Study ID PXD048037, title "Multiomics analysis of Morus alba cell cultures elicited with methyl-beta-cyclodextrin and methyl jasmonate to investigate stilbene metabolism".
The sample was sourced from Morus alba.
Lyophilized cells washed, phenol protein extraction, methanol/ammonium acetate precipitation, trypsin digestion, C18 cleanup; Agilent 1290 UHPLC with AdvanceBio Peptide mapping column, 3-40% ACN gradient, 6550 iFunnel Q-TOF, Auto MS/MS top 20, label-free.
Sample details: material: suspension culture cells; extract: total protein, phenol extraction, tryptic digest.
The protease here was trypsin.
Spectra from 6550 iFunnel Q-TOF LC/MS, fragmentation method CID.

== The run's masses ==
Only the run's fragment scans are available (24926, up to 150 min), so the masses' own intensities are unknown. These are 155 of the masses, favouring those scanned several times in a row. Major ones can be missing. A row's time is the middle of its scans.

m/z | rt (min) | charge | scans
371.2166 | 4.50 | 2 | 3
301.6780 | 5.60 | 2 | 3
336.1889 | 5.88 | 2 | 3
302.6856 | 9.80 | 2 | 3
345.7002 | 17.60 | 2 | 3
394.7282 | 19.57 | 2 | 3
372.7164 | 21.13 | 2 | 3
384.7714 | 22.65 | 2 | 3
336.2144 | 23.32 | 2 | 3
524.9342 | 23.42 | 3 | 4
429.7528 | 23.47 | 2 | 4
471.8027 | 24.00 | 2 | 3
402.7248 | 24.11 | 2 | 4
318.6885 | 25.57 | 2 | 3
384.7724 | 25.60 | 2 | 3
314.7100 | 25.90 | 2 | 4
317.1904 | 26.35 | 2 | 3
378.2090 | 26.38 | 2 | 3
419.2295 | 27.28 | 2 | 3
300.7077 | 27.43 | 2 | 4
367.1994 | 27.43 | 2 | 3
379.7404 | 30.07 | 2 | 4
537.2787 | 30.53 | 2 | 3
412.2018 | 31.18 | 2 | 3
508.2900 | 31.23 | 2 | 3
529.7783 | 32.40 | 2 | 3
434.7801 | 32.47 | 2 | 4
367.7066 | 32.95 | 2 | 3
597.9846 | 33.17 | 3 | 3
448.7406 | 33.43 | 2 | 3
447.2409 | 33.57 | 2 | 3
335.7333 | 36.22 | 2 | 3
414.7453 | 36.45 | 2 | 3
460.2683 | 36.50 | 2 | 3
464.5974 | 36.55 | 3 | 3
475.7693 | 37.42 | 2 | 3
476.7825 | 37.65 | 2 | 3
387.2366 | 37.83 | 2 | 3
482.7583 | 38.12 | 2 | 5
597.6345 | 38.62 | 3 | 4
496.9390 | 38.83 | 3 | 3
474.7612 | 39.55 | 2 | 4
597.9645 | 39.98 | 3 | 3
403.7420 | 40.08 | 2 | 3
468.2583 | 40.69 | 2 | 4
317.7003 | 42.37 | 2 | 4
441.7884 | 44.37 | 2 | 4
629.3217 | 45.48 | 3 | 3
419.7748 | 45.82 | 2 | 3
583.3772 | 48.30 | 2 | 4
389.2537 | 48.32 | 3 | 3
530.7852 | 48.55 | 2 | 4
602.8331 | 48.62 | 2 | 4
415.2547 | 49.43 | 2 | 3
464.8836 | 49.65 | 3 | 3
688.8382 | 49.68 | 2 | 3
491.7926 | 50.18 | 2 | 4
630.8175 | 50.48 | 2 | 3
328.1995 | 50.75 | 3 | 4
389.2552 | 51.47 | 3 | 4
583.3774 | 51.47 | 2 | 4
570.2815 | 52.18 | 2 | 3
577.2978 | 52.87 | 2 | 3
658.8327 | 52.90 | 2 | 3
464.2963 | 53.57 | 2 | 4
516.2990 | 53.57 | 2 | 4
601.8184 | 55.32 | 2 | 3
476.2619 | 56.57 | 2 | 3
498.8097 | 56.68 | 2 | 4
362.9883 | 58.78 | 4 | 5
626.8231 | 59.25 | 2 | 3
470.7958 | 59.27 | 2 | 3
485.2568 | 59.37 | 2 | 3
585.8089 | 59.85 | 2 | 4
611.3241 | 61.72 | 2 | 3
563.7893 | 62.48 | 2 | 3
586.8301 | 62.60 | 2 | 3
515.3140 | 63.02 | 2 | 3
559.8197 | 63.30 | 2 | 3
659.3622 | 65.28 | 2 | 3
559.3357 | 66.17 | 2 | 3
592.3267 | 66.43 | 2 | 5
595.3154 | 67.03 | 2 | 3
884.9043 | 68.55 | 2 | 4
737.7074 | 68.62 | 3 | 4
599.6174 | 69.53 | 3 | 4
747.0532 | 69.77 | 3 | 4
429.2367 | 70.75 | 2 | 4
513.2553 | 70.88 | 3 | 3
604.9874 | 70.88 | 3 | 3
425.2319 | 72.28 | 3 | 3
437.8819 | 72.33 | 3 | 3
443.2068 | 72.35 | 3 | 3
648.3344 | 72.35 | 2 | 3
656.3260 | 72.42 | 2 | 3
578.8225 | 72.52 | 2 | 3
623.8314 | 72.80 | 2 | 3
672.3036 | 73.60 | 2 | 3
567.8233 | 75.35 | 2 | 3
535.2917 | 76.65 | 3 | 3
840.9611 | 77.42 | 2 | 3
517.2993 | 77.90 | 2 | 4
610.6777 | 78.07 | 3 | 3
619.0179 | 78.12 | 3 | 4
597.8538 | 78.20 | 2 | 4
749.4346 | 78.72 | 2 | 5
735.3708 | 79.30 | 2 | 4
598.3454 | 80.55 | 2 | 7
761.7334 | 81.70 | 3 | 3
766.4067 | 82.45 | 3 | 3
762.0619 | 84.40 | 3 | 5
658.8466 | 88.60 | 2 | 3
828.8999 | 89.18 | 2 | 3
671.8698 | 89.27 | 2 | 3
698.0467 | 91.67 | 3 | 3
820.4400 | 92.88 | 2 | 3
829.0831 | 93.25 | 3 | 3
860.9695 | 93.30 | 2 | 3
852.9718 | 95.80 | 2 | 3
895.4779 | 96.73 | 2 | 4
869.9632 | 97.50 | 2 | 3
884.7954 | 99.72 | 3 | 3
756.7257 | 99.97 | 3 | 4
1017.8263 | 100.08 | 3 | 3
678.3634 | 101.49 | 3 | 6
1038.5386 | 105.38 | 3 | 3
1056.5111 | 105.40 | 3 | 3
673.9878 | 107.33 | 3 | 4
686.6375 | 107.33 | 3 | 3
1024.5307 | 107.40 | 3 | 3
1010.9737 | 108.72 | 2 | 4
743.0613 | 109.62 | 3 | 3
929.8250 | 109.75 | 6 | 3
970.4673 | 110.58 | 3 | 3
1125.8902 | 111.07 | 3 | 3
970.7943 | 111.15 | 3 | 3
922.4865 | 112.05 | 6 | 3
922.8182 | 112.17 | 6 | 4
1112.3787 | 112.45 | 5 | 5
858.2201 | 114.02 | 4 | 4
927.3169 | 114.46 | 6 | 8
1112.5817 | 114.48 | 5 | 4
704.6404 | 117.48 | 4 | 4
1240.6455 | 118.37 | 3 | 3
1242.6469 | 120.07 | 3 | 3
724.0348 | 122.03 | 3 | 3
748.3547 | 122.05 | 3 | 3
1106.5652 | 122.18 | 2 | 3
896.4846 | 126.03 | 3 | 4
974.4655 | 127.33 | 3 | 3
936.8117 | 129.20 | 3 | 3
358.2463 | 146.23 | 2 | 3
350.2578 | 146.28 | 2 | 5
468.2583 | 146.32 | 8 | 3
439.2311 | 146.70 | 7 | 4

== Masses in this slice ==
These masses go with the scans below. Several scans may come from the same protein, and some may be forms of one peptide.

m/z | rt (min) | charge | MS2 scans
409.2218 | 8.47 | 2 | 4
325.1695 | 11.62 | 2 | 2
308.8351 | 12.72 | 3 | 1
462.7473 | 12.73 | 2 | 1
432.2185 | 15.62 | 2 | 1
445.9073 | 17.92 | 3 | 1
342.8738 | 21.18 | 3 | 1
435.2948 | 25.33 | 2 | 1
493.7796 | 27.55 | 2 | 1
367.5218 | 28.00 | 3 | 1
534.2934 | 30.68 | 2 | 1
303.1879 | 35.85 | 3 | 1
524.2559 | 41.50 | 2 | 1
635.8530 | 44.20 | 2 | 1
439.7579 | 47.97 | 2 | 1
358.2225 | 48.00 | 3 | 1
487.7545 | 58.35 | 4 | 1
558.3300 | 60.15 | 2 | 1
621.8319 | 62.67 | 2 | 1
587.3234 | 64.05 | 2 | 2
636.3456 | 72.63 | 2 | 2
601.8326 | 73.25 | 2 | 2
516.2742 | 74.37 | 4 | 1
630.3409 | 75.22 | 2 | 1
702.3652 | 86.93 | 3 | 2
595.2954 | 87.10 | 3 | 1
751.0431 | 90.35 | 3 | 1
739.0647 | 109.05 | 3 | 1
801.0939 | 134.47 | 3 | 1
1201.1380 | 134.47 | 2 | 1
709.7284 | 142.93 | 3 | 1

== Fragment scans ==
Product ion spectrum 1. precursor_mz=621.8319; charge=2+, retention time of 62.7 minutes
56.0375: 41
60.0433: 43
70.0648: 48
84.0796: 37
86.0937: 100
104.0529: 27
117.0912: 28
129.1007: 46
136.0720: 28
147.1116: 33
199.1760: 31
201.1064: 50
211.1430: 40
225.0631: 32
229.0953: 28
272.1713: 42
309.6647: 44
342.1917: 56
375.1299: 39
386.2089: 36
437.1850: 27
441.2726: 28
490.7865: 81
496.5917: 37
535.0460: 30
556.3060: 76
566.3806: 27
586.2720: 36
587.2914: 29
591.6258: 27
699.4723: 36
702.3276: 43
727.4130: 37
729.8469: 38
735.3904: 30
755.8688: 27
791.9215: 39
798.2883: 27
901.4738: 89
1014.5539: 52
First choice: MPISSDLLNPR
Estimated confidence: 0.99
Identified fragments:
Imm-S 60.0433
Imm-P 70.0648
Imm-L/I 86.0937
Imm-M 104.0529
a2 201.1064
y2 272.1713
y3 386.2089
y10^2 556.3060
y6 727.4130
y8 901.4738
y9 1014.5539

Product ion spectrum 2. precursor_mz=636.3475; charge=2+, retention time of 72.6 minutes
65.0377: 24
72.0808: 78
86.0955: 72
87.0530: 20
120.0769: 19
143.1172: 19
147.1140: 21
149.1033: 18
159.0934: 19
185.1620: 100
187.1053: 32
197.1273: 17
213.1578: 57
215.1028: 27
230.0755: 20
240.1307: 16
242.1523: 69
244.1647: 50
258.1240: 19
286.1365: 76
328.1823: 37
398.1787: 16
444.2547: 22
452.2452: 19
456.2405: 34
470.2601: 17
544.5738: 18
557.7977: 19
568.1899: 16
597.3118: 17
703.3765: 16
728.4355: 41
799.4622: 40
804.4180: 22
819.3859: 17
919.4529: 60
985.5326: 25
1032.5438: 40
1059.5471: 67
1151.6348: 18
First choice: VIDGAIGAEWLK
Estimated confidence: 0.65
Also possible: DVAWAPNLGSLK selected as M+1 0.10; another sequence or form 0.25
Another sequence also explains some of the peaks.
Identified fragments (best match):
Imm-V 72.0808
Imm-L/I 86.0955
y1 147.1140
Imm-W 159.0934
a2 185.1620
b2 213.1578
b3 328.1823
y8^2 444.2547
b5 456.2405
y6 703.3765
y10 1059.5471

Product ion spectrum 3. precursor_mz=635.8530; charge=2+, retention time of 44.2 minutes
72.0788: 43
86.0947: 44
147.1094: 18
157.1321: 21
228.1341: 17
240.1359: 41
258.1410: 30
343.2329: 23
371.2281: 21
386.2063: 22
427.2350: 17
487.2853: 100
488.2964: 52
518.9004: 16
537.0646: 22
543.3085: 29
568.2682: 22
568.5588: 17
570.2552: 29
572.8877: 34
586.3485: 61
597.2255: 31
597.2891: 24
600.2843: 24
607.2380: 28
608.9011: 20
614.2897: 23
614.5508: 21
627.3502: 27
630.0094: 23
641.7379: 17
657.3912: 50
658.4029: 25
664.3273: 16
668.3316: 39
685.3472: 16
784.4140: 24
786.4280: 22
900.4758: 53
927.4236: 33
First choice: VSALNEAVPGSVK
Estimated confidence: 0.99
Identified fragments:
Imm-V 72.0788
Imm-L/I 86.0947
y1 147.1094
internal-LN 228.1341
b3-H2O 240.1359
b3 258.1410
a4 343.2329
b4 371.2281
y5 487.2853
y6 586.3485
b6-NH3 597.2891
p-NH3^2 627.3502
y7 657.3912
b7-NH3 668.3316
b7 685.3472
b8 784.4140
y8 786.4280
y9 900.4758

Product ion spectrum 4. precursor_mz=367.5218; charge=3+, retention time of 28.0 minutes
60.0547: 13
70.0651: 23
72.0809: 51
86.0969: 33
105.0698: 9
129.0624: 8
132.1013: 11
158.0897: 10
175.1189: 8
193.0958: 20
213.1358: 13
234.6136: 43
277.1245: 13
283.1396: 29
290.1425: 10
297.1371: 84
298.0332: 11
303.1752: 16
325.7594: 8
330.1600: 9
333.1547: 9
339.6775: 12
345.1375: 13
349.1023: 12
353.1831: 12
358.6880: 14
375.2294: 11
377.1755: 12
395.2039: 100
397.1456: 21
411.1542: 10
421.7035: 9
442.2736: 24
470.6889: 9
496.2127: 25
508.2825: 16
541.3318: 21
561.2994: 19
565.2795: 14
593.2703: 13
First choice: SDHGVPIGYR
Estimated confidence: 0.99
Identified fragments:
Imm-P 70.0651
Imm-V 72.0809
Imm-L/I 86.0969
y1-NH3 158.0897
y1 175.1189
b6^2 297.1371
y5^2 303.1752
y3 395.2039
b4 397.1456
b5 496.2127
y4 508.2825
b6 593.2703

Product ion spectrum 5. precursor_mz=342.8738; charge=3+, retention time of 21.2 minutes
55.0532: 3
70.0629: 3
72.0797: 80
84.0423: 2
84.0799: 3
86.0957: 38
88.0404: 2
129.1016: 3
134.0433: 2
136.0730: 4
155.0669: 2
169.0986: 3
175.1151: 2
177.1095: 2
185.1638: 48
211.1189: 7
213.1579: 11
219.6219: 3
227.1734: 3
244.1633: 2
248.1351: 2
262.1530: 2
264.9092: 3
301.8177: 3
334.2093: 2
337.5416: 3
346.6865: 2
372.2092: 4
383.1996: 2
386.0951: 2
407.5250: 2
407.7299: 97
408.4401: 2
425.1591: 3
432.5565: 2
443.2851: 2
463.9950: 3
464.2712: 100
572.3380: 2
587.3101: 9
First choice: VLARPEVSR
Estimated confidence: 0.98
Identified fragments:
Imm-P 70.0629
Imm-V 72.0797
Imm-L/I 86.0957
a2 185.1638
b2 213.1579
y2 262.1530
y6^2 372.2092
internal-RPE 383.1996
y7^2 407.7299
y8^2 464.2712
y5 587.3101

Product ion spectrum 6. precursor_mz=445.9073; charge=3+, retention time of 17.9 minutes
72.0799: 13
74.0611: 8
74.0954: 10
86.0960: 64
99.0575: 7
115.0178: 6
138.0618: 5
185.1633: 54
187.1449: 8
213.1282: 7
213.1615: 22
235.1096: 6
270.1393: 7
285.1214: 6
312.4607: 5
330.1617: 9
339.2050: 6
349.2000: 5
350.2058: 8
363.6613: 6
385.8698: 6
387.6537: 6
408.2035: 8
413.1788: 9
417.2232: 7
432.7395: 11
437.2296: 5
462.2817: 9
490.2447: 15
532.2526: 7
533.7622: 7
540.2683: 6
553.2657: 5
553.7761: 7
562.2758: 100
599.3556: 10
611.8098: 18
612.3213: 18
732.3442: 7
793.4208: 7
First choice: LVGSDAGHHLTTK
Estimated confidence: 0.99
Identified fragments:
Imm-V 72.0799
y1^2 74.0611
Imm-L/I 86.0960
a2 185.1633
b2 213.1615
b4-H2O 339.2050
y8^2 432.7395
y9^2 490.2447
y10^2 533.7622
y11-H2O^2 553.2657
y11^2 562.2758
y5 599.3556
y12^2 611.8098
y7 793.4208

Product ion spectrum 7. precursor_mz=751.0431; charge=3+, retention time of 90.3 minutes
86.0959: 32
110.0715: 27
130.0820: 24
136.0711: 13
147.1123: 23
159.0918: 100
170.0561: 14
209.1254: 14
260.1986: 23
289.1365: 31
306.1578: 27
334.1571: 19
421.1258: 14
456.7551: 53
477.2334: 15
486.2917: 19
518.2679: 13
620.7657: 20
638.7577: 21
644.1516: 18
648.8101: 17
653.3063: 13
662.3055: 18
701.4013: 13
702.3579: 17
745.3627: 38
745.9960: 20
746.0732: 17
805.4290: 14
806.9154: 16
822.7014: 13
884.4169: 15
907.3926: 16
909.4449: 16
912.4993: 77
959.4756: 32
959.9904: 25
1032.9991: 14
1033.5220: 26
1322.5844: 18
First choice: WFDTNYHYIVPELSPEIK
Estimated confidence: 0.90
Identified fragments:
Imm-L/I 86.0959
Imm-H 110.0715
y1 147.1123
Imm-W 159.0918
y2 260.1986
a2 306.1578
b2 334.1571
y8^2 456.7551
y4 486.2917
b9^2 620.7657
p-NH3^3 745.3627
y8 912.4993
y16^2 959.4756
y17^2 1032.9991
b10-NH3 1322.5844

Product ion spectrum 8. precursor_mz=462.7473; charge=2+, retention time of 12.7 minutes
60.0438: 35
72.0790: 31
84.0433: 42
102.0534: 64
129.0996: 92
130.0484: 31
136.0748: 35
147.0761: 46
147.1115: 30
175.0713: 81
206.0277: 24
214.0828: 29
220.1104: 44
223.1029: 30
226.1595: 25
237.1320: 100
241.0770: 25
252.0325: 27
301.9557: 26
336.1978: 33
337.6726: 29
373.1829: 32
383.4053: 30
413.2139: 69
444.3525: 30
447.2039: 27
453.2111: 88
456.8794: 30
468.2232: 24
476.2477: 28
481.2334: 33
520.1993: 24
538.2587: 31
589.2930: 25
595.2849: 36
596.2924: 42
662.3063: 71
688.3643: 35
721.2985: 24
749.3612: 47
First choice: VHVEEGVR
Estimated confidence: 0.90
Identified fragments:
Imm-V 72.0790
Imm-E-H2O 84.0433
Imm-E 102.0534
b2 237.1320
b3 336.1978
y7^2 413.2139
y5 589.2930
y6 688.3643

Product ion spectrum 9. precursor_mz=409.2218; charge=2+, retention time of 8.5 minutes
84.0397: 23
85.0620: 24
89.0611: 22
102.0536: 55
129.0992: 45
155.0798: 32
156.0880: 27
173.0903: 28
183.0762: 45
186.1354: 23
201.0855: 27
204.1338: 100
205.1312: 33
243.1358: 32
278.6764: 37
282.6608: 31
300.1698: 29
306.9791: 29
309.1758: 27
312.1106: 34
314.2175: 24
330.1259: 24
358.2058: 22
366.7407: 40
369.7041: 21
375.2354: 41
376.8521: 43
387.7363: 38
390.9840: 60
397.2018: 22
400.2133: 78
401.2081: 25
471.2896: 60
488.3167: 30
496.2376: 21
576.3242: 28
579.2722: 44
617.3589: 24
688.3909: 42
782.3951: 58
First choice: EAELK[Carbamyl]GK
Estimated confidence: 0.80
Also possible: EAELKGK[Carbamyl] 0.10
Positional isomers that this scan does not fully resolve.
Identified fragments (best match):
a1 102.0536
a2 173.0903
b2-H2O 183.0762
b2 201.0855
y2 204.1338
b3 330.1259
y3-NH3 358.2058
y3 375.2354
p-H2O^2 400.2133
y4-NH3 471.2896
y4 488.3167
y5 617.3589
y6 688.3909

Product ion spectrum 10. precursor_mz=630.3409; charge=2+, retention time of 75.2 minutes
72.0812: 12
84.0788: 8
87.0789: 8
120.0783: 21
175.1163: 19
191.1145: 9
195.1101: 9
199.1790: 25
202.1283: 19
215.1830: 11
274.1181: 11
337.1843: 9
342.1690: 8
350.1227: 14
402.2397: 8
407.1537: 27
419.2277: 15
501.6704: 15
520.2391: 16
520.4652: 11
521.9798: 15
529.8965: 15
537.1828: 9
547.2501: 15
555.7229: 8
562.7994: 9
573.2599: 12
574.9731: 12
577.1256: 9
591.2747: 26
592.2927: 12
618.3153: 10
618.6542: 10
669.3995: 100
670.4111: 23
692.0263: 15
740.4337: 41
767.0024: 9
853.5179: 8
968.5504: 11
First choice: GSFDLAPGLNLR
Estimated confidence: 0.99
Identified fragments:
Imm-F 120.0783
y1 175.1163
b3-H2O 274.1181
y3 402.2397
b4 407.1537
b5 520.2391
b6-H2O 573.2599
b6 591.2747
y6 669.3995
y7 740.4337
y8 853.5179
y9 968.5504

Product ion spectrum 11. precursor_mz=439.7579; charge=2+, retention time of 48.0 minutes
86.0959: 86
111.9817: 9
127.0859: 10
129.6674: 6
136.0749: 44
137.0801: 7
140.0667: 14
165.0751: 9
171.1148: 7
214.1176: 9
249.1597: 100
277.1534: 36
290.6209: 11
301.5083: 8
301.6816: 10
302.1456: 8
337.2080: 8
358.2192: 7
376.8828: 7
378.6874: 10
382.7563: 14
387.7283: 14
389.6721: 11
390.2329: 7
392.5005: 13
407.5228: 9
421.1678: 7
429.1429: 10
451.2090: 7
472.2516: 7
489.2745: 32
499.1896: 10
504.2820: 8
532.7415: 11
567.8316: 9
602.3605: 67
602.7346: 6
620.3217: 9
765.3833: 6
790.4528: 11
First choice: LYIGGLSR
Estimated confidence: 0.70
Also possible: LYLEGKR 0.10; another sequence or form 0.20
Another sequence also explains some of the peaks.
Identified fragments (best match):
Imm-L/I 86.0959
Imm-Y 136.0749
Imm-Y 13C 137.0801
a2 249.1597
b2 277.1534
y6^2 301.6816
b3 390.2329
y5-NH3 472.2516
y5 489.2745
b5 504.2820
y6 602.3605

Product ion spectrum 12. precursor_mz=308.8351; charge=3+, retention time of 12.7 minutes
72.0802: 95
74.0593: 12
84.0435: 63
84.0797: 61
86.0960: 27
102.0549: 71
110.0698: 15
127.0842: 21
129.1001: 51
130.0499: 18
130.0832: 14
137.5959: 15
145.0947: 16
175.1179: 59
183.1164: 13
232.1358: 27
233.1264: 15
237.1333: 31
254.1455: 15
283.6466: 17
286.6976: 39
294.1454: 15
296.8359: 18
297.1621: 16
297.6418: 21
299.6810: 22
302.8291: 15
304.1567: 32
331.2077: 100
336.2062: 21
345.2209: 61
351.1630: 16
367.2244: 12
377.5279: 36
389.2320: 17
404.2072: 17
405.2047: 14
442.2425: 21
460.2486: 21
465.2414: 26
First choice: VHVEEGVR
Estimated confidence: 0.99
Identified fragments:
Imm-V 72.0802
Imm-E-H2O 84.0435
Imm-E 102.0549
Imm-H 110.0698
y2^2 137.5959
y1 175.1179
b4^2 233.1264
b2 237.1333
b5^2 297.6418
p-H2O^3 302.8291
y3 331.2077
b3 336.2062
y7-H2O^2 404.2072
y4-H2O 442.2425
y4 460.2486
b4 465.2414

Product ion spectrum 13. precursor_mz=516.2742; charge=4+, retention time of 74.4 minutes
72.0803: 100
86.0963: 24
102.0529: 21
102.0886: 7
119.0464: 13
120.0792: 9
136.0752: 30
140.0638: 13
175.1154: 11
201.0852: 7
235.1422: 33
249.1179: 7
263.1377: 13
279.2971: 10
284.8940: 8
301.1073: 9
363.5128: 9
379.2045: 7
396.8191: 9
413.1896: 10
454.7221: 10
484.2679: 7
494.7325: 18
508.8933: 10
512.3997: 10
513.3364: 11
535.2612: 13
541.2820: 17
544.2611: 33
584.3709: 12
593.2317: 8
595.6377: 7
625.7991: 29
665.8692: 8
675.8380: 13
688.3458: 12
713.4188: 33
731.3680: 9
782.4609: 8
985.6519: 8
First choice: KLASLAEVYVNDAFGTAHR
Estimated confidence: 0.95
Identified fragments:
Imm-V 72.0803
Imm-L/I 86.0963
Imm-F 120.0792
Imm-Y 136.0752
internal-AE 201.0852
internal-VY-CO 235.1422
internal-VY 263.1377
y4 484.2679
y9^2 494.7325
b5 513.3364
y10-H2O^2 535.2612
y5 541.2820
y10^2 544.2611
b6 584.3709
y11^2 625.7991
y6 688.3458
b7 713.4188

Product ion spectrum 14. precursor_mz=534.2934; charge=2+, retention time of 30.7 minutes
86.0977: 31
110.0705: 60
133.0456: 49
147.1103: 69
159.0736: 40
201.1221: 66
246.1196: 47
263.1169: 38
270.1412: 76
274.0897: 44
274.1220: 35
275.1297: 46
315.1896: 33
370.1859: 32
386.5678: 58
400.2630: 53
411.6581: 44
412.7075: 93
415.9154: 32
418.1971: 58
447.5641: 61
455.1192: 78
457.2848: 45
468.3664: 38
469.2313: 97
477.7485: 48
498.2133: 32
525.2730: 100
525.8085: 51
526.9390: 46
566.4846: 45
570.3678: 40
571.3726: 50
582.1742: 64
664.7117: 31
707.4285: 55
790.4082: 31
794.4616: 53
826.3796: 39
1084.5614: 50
First choice: LC[Carbamidomethyl]SHLGRPK
Estimated confidence: 0.99
Identified fragments:
Imm-L/I 86.0977
Imm-H 110.0705
y1 147.1103
b2 274.1220
y3 400.2630
b7^2 412.7075
y4 457.2848
y8-NH3^2 469.2313
y8^2 477.7485
b4 498.2133
y5 570.3678
y6 707.4285
y7 794.4616

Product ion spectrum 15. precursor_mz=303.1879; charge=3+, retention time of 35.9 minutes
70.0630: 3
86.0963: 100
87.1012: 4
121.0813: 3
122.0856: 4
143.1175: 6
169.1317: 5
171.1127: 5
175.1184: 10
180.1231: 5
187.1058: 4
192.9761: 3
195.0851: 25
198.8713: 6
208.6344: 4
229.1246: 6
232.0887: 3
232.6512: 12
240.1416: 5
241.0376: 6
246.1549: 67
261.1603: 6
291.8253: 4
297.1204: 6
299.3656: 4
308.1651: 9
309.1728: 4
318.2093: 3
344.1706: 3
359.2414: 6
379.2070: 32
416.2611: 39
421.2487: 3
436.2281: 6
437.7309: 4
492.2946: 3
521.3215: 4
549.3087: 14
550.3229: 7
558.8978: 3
First choice: unidentified

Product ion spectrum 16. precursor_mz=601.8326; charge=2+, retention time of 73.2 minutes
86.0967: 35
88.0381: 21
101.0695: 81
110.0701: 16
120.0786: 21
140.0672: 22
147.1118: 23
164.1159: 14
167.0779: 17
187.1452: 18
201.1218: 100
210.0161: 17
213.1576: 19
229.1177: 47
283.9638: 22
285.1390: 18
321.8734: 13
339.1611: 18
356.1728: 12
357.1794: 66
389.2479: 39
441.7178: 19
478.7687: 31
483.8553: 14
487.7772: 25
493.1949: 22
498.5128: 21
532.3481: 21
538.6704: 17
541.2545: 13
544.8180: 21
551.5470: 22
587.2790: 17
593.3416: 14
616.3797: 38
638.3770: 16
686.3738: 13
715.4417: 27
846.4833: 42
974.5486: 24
First choice: DLQMVNLTLR
Estimated confidence: 0.99
Identified fragments:
Imm-L/I 86.0967
a1 88.0381
Imm-Q 101.0695
a2 201.1218
b2 229.1177
b3-H2O 339.1611
b3 357.1794
y3 389.2479
y8-H2O^2 478.7687
y8^2 487.7772
b5 587.2790
y5 616.3797
y6 715.4417
y7 846.4833
y8 974.5486

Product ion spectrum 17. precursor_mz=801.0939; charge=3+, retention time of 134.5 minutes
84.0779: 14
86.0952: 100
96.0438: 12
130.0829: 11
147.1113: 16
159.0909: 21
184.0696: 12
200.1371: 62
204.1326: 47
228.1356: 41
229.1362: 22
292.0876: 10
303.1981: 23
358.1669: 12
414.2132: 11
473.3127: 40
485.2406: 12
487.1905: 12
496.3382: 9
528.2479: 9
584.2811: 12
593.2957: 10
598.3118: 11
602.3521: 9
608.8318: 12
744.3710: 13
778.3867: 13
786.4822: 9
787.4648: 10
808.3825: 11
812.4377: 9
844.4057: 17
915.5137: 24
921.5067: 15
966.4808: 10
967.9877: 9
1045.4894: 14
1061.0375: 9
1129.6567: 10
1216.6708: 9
First choice: NIWANDLASSLSTLEALEGIVGK
Estimated confidence: 0.99
Identified fragments:
Imm-L/I 86.0952
y1 147.1113
Imm-W 159.0909
a2 200.1371
y2 204.1326
b2 228.1356
y3 303.1981
b3 414.2132
y5 473.3127
internal-WAND 487.1905
y6 602.3521
y12^2 608.8318
y8 786.4822
y9 915.5137
y11 1129.6567
y12 1216.6708

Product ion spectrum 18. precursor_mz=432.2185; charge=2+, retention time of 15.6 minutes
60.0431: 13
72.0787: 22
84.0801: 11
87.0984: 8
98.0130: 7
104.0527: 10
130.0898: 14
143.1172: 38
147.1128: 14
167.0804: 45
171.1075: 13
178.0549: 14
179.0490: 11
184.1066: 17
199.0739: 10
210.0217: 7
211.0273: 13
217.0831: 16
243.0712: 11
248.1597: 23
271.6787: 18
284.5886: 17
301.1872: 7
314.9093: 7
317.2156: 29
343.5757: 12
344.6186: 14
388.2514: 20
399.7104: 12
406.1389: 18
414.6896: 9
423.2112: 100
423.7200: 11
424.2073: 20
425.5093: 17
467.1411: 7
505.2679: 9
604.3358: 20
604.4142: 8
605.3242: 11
First choice: QMSEAGIK
Estimated confidence: 0.90
Identified fragments:
Imm-S 60.0431
Imm-K-NH3 84.0801
Imm-M 104.0527
y1 147.1128
y3 317.2156
y4 388.2514
p-H2O^2 423.2112
y6 604.3358

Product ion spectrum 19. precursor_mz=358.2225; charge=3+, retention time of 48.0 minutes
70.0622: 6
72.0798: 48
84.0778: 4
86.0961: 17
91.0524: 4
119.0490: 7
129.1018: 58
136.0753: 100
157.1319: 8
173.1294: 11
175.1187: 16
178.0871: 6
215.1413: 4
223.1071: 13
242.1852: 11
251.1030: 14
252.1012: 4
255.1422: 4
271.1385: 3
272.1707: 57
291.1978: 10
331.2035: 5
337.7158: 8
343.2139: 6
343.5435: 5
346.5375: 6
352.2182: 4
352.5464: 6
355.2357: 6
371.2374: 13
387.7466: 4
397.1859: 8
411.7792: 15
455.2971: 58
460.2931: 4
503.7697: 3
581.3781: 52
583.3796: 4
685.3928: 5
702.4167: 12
First choice: YSLKPLVPR
Estimated confidence: 0.99
Identified fragments:
Imm-P 70.0622
Imm-V 72.0798
Imm-L/I 86.0961
Imm-Y 136.0753
y1 175.1187
a2 223.1071
internal-LK 242.1852
b2 251.1030
y2-NH3 255.1422
y2 272.1707
y5^2 291.1978
p-H2O^3 352.2182
p-NH3^3 352.5464
y6^2 355.2357
y3 371.2374
y7^2 411.7792
y8^2 455.2971
y5 581.3781
b6-NH3 685.3928
b6 702.4167

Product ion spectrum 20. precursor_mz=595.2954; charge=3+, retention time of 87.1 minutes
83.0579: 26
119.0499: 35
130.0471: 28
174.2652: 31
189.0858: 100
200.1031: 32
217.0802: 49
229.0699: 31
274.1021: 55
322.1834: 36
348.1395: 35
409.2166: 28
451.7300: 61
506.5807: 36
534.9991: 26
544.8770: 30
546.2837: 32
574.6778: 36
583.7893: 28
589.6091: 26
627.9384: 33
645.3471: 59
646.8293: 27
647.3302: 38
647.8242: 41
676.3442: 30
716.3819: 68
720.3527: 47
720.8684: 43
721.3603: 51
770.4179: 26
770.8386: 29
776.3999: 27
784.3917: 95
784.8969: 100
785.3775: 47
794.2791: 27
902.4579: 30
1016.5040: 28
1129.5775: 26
First choice: SEGAFYLNWAVHSFR
Estimated confidence: 0.90
Identified fragments:
a2 189.0858
b2 217.0802
b3 274.1021
y2 322.1834
y3 409.2166
y7^2 451.7300
y4 546.2837
p-NH3^3 589.6091
y5 645.3471
y10^2 646.8293
y10^2 13C 647.3302
y6 716.3819
y11^2 720.3527
y13^2 784.3917
y13^2 13C 784.8969
y7 902.4579
y8 1016.5040
y9 1129.5775

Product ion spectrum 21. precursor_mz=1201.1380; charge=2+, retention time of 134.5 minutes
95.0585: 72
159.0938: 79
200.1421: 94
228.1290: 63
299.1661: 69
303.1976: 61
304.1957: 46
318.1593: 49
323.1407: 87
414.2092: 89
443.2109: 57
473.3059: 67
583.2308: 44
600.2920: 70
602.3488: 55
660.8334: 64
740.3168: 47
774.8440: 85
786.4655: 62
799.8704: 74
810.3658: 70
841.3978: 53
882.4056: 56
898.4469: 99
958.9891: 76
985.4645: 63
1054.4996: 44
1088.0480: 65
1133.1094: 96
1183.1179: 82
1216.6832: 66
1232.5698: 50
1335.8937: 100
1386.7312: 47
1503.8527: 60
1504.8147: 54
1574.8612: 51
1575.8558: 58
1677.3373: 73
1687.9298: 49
The same neutral mass as scan 17, at another charge and at about the same time. The peaks in common include that scan's b3, y3, y5, y6, y8 and y12.
First choice: NIWANDLASSLSTLEALEGIVGK
Estimated confidence: 0.90
Identified fragments:
Imm-W 159.0938
a2 200.1421
y3 303.1976
b3 414.2092
internal-EALE 443.2109
y5 473.3059
y6 602.3488
y8 786.4655
b7-NH3 810.3658
b8 898.4469
b9 985.4645
b10-H2O 1054.4996
y12 1216.6832
y15 1503.8527
y16 1574.8612
y16 13C 1575.8558
y17 1687.9298

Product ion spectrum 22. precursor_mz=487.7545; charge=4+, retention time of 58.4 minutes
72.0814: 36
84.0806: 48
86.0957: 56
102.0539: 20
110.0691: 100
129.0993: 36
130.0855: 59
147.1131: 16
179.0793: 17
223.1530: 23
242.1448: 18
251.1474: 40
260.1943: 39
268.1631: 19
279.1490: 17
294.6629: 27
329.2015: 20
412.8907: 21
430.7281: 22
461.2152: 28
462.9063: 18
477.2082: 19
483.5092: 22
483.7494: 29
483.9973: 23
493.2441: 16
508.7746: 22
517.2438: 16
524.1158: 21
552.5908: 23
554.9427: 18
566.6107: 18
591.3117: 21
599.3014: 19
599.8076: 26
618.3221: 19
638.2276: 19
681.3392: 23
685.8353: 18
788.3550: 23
First choice: HLSLHYDLEDHNTLLK
Estimated confidence: 0.90
Identified fragments:
Imm-K-NH3 84.0806
Imm-L/I 86.0957
Imm-E 102.0539
Imm-H 110.0691
y1-H2O 129.0993
y1-NH3 130.0855
y1 147.1131
a2 223.1530
b2 251.1474
y2 260.1943
b5^2 294.6629
y14^3 566.6107
y10^2 599.3014
y10^2 13C 599.8076
b13^2 788.3550

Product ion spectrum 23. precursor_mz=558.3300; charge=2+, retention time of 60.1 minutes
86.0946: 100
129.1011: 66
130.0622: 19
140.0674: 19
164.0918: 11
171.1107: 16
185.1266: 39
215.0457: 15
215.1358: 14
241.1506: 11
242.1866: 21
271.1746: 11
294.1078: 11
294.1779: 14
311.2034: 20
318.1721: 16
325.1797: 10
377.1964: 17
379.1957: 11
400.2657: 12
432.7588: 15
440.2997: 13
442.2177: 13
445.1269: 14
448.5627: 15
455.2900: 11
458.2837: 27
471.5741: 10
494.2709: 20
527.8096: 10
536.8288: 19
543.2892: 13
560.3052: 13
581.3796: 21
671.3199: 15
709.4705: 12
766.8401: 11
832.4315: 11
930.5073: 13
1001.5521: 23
First choice: [Carbamyl]-YSLKPLVPR
Estimated confidence: 0.45
Also possible: another sequence or form 0.55
Identified fragments:
Imm-L/I 86.0946
b2 294.1078
a3 379.1957
y8^2 455.2900
y5 581.3796
y6 709.4705

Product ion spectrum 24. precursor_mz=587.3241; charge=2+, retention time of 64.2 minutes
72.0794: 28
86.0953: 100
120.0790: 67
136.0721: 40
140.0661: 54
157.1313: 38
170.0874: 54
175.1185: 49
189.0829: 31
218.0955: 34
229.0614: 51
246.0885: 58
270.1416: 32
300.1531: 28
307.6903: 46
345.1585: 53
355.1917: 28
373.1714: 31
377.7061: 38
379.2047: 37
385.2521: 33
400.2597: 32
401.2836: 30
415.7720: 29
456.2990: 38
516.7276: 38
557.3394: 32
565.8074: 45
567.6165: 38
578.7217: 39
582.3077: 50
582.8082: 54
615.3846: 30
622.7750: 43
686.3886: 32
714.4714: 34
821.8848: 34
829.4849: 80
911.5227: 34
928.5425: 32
First choice: NMVDAAK[Carbamyl]LLR
Estimated confidence: 0.85
Also possible: another sequence or form 0.15
Identified fragments:
Imm-V 72.0794
Imm-L/I 86.0953
y1 175.1185
a2 218.0955
b2-NH3 229.0614
b2 246.0885
b3 345.1585
y3 401.2836
y6 714.4714
y7 829.4849
y8-NH3 911.5227
y8 928.5425

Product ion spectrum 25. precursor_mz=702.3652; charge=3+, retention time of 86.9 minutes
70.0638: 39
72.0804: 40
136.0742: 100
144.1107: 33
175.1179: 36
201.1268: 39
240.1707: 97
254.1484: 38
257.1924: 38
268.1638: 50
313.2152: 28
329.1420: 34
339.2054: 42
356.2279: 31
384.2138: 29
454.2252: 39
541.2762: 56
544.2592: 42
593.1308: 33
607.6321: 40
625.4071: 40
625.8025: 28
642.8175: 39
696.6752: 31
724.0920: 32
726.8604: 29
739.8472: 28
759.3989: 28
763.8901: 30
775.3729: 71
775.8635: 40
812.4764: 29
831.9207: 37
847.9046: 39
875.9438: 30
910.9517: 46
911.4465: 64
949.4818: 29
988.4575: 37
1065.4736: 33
Compared with scan 13, this peptide measures about 43.01 Da heavier. Shared peaks include scan 13's y5, y10^2 and y11^2.
First choice: K[Carbamyl]LASLAEVYVNDAFGTAHR
Estimated confidence: 0.90
Identified fragments:
Imm-V 72.0804
Imm-Y 136.0742
a1 144.1107
y1 175.1179
a2 257.1924
b2-NH3 268.1638
internal-VND 329.1420
b3-NH3 339.2054
b3 356.2279
y5 541.2762
y10^2 544.2592
y17^3 607.6321
y11^2 625.8025
p-NH3^3 696.6752
y13^2 739.8472
y7 759.3989
y14^2 775.3729
y15^2 831.9207
y17^2 910.9517
y17^2 13C 911.4465
y9 988.4575

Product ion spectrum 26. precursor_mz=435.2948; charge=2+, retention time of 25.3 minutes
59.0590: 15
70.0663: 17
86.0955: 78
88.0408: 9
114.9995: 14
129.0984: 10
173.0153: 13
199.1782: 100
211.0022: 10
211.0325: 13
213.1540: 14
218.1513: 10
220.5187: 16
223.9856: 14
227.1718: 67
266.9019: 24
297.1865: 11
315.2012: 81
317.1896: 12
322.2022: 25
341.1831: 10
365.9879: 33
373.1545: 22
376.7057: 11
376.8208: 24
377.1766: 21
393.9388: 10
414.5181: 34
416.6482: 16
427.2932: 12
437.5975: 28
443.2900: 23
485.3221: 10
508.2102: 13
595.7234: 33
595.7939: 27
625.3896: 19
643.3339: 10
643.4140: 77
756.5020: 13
First choice: LLLSKPAK
Estimated confidence: 0.95
Identified fragments:
Imm-P 70.0663
Imm-L/I 86.0955
a2 199.1782
y2 218.1513
b2 227.1718
y3 315.2012
b4 427.2932
y4 443.2900
y6 643.4140
y7 756.5020

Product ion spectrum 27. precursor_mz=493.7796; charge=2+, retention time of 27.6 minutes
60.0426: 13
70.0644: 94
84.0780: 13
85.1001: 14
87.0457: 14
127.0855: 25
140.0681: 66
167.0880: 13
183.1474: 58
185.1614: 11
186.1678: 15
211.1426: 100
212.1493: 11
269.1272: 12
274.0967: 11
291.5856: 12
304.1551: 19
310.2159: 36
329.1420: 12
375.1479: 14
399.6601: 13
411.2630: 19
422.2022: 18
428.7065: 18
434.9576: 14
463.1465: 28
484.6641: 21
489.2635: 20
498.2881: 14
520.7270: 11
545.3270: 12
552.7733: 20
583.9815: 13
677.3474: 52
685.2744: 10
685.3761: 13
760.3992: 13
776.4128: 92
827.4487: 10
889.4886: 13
First choice: PLVTSGEVGK
Estimated confidence: 0.95
Identified fragments:
Imm-P 70.0644
a2 183.1474
b2 211.1426
b3 310.2159
internal-TSGE 375.1479
b4 411.2630
y5 489.2635
b5 498.2881
y7 677.3474
y8 776.4128
y9 889.4886

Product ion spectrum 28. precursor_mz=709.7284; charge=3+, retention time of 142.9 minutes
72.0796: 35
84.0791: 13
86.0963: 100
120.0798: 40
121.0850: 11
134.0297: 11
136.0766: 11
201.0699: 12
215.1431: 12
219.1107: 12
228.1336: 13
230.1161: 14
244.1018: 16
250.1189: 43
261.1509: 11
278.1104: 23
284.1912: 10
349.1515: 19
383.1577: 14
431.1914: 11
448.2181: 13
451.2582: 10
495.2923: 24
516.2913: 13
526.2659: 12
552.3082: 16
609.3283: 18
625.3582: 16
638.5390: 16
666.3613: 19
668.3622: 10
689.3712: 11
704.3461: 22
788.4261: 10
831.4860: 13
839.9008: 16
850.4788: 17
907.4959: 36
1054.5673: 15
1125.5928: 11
First choice: NYAVIAGVITAFGALGWYLK
Estimated confidence: 0.99
Identified fragments:
Imm-V 72.0796
Imm-K-NH3 84.0791
Imm-L/I 86.0963
Imm-F 120.0798
Imm-F 13C 121.0850
Imm-Y 136.0766
internal-AF 219.1107
internal-AGV 228.1336
a2 250.1189
b2 278.1104
b3 349.1515
b4-NH3 431.1914
b4 448.2181
y4 609.3283
y5 666.3613
b7 689.3712
b8 788.4261
y16-H2O^2 831.4860
y7 850.4788
y8 907.4959
y9 1054.5673
y10 1125.5928

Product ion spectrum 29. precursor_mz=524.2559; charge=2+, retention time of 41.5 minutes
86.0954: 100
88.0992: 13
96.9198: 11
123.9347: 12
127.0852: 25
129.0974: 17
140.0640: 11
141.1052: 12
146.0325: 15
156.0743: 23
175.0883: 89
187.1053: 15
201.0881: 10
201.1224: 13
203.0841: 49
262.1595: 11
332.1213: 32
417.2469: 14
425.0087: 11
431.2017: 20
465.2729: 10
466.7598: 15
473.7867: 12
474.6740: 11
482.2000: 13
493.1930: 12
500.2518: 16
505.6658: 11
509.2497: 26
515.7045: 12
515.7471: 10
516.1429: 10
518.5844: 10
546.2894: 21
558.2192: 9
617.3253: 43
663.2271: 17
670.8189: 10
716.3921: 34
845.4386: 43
First choice: AMEVAEELR
Estimated confidence: 0.90
Identified fragments:
Imm-L/I 86.0954
a2 175.0883
internal-AE 201.0881
b2 203.0841
b3 332.1213
y3 417.2469
b4 431.2017
p-NH3^2 515.7471
y4 546.2894
y5 617.3253
y6 716.3921
y7 845.4386

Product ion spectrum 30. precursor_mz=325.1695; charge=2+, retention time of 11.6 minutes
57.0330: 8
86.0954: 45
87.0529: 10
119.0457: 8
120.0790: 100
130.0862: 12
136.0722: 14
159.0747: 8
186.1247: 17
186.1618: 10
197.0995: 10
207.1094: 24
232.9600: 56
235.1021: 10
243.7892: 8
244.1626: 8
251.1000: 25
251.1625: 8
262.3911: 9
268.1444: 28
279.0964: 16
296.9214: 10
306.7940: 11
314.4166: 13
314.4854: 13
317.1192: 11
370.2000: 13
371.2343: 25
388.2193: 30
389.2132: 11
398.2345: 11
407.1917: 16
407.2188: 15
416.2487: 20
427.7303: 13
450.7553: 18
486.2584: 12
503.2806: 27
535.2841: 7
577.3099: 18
First choice: GGFPSGK
Estimated confidence: 0.75
Also possible: another sequence or form 0.25
Identified fragments:
Imm-F 120.0790
y1-NH3 130.0862
y2-H2O 186.1247
y5^2 268.1444
y4 388.2193
y5 535.2841

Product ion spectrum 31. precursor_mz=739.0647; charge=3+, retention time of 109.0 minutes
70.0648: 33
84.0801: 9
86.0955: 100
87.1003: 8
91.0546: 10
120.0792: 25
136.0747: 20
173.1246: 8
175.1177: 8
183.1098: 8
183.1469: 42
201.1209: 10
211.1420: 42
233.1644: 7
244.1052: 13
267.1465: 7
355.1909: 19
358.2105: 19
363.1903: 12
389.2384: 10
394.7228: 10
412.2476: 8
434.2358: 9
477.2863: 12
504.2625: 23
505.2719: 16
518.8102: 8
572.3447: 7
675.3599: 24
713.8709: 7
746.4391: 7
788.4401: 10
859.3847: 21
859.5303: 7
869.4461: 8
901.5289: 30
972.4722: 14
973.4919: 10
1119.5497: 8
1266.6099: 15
First choice: QFC[Carbamidomethyl]AIINPPQSGILAIGSAEK selected as M+1
Estimated confidence: 0.25
Also possible: another sequence or form 0.75
Identified fragments:
Imm-P 70.0648
Imm-K-NH3 84.0801
Imm-L/I 86.0955
Imm-L/I 13C 87.1003
Imm-F 120.0792
y8^2 394.7228
y7 675.3599
y8 788.4401
y9 901.5289

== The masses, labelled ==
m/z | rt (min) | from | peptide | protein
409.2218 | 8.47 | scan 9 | EAELK[Carbamyl]GK (site uncertain) | Phosphoglycerate kinase (W9QWX1)
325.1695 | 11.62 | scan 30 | GGFPSGK (uncertain) | 5-methyltetrahydropteroyltriglutamate--homocysteine S-methyltransferase (W9R640), if the peptide is right
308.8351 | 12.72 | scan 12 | VHVEEGVR | PB1 domain-containing protein (W9RRN1)
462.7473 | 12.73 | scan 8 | VHVEEGVR | PB1 domain-containing protein (W9RRN1)
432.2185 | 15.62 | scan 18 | QMSEAGIK | 5-methyltetrahydropteroyltriglutamate--homocysteine S-methyltransferase (W9R640)
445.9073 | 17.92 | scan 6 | LVGSDAGHHLTTK | MPN domain-containing protein (W9S237)
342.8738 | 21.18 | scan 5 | VLARPEVSR | Prohibitin (W9S8G3)
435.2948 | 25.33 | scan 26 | LLLSKPAK | 5-methyltetrahydropteroyltriglutamate--homocysteine S-methyltransferase (W9R640)
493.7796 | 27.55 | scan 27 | PLVTSGEVGK | MCT
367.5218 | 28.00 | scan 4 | SDHGVPIGYR | PB1 domain-containing protein (W9RRN1)
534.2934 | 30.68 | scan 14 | LC[Carbamidomethyl]SHLGRPK | Phosphoglycerate kinase (W9QWX1)
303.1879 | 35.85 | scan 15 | unlabelled | -
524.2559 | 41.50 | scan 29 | AMEVAEELR | Heterodimeric geranylgeranyl pyrophosphate synthase small subunit (W9RIP4)
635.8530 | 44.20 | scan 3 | VSALNEAVPGSVK | PITH domain-containing protein (W9RE41)
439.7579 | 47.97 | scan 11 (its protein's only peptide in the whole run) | LYIGGLSR (uncertain) | Uncharacterized RNA-binding protein (W9RRQ2), if the peptide is right (rests on one peptide)
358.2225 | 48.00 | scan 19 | YSLKPLVPR | Phosphoglycerate kinase (W9QWX1)
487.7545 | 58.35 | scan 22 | HLSLHYDLEDHNTLLK | Outer envelope pore protein 37 (W9RFB9)
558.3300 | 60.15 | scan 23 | [Carbamyl]-YSLKPLVPR (only a guess) | Phosphoglycerate kinase (W9QWX1), if the peptide is right
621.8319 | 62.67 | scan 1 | MPISSDLLNPR | a variant or close relative of UDP-glucose 4,6-dehydratase (W9QTL2)
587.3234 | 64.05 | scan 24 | NMVDAAK[Carbamyl]LLR | a variant or close relative of 5-methyltetrahydropteroyltriglutamate--homocysteine S-methyltransferase (W9R640)
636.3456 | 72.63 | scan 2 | VIDGAIGAEWLK (uncertain) | Acetyltransferase component of pyruvate dehydrogenase complex (W9QG40), if the peptide is right
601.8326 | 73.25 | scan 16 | DLQMVNLTLR | Prohibitin (W9S8G3)
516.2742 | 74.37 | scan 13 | KLASLAEVYVNDAFGTAHR | Phosphoglycerate kinase (W9QWX1)
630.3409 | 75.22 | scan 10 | GSFDLAPGLNLR | Outer envelope pore protein 37 (W9RFB9)
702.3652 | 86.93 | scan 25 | K[Carbamyl]LASLAEVYVNDAFGTAHR | Phosphoglycerate kinase (W9QWX1)
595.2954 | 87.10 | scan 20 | SEGAFYLNWAVHSFR | a variant or close relative of 5-methyltetrahydropteroyltriglutamate--homocysteine S-methyltransferase (W9R640)
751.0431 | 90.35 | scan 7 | WFDTNYHYIVPELSPEIK | 5-methyltetrahydropteroyltriglutamate--homocysteine S-methyltransferase (W9R640)
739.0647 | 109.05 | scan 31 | QFC[Carbamidomethyl]AIINPPQSGILAIGSAEK selected as M+1 (only a guess) | Acetyltransferase component of pyruvate dehydrogenase complex (W9QG40), if the peptide is right
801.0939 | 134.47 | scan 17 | NIWANDLASSLSTLEALEGIVGK | 5-methyltetrahydropteroyltriglutamate--homocysteine S-methyltransferase (W9R640)
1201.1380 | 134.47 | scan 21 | NIWANDLASSLSTLEALEGIVGK | 5-methyltetrahydropteroyltriglutamate--homocysteine S-methyltransferase (W9R640)
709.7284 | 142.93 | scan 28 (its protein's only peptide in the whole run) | NYAVIAGVITAFGALGWYLK | Uncharacterized protein (W9QJ52) (rests on one peptide)

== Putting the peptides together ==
- Scans 4, 8 and 12: 2 peptides of PB1 domain-containing protein (L484_017330, W9RRN1, Morus notabilis). These scans cover residues 291-298 and 375-384 of its 742 residues.
- Scans 5 and 16: 2 peptides of Prohibitin (L484_017655, W9S8G3, Morus notabilis). These scans cover residues 89-107 of its 279 residues.
- Scans 7, 17, 18, 20, 21, 24 and 26: 6 peptides of 5-methyltetrahydropteroyltriglutamate--homocysteine S-methyltransferase (L484_009365, W9R640, Morus notabilis) or of its close relatives. Scan 30 may belong here too.
- Scans 9, 13, 14, 19 and 25: 4 peptides of Phosphoglycerate kinase (L484_003013, W9QWX1, Morus notabilis). These scans cover residues 12-18, 61-69, 75-83 and 137-155 of its 401 residues. Scan 23 may belong here too.
- Scans 10 and 22: 2 peptides of Outer envelope pore protein 37 (L484_020346, W9RFB9, Morus notabilis). These scans cover residues 97-124 of its 333 residues.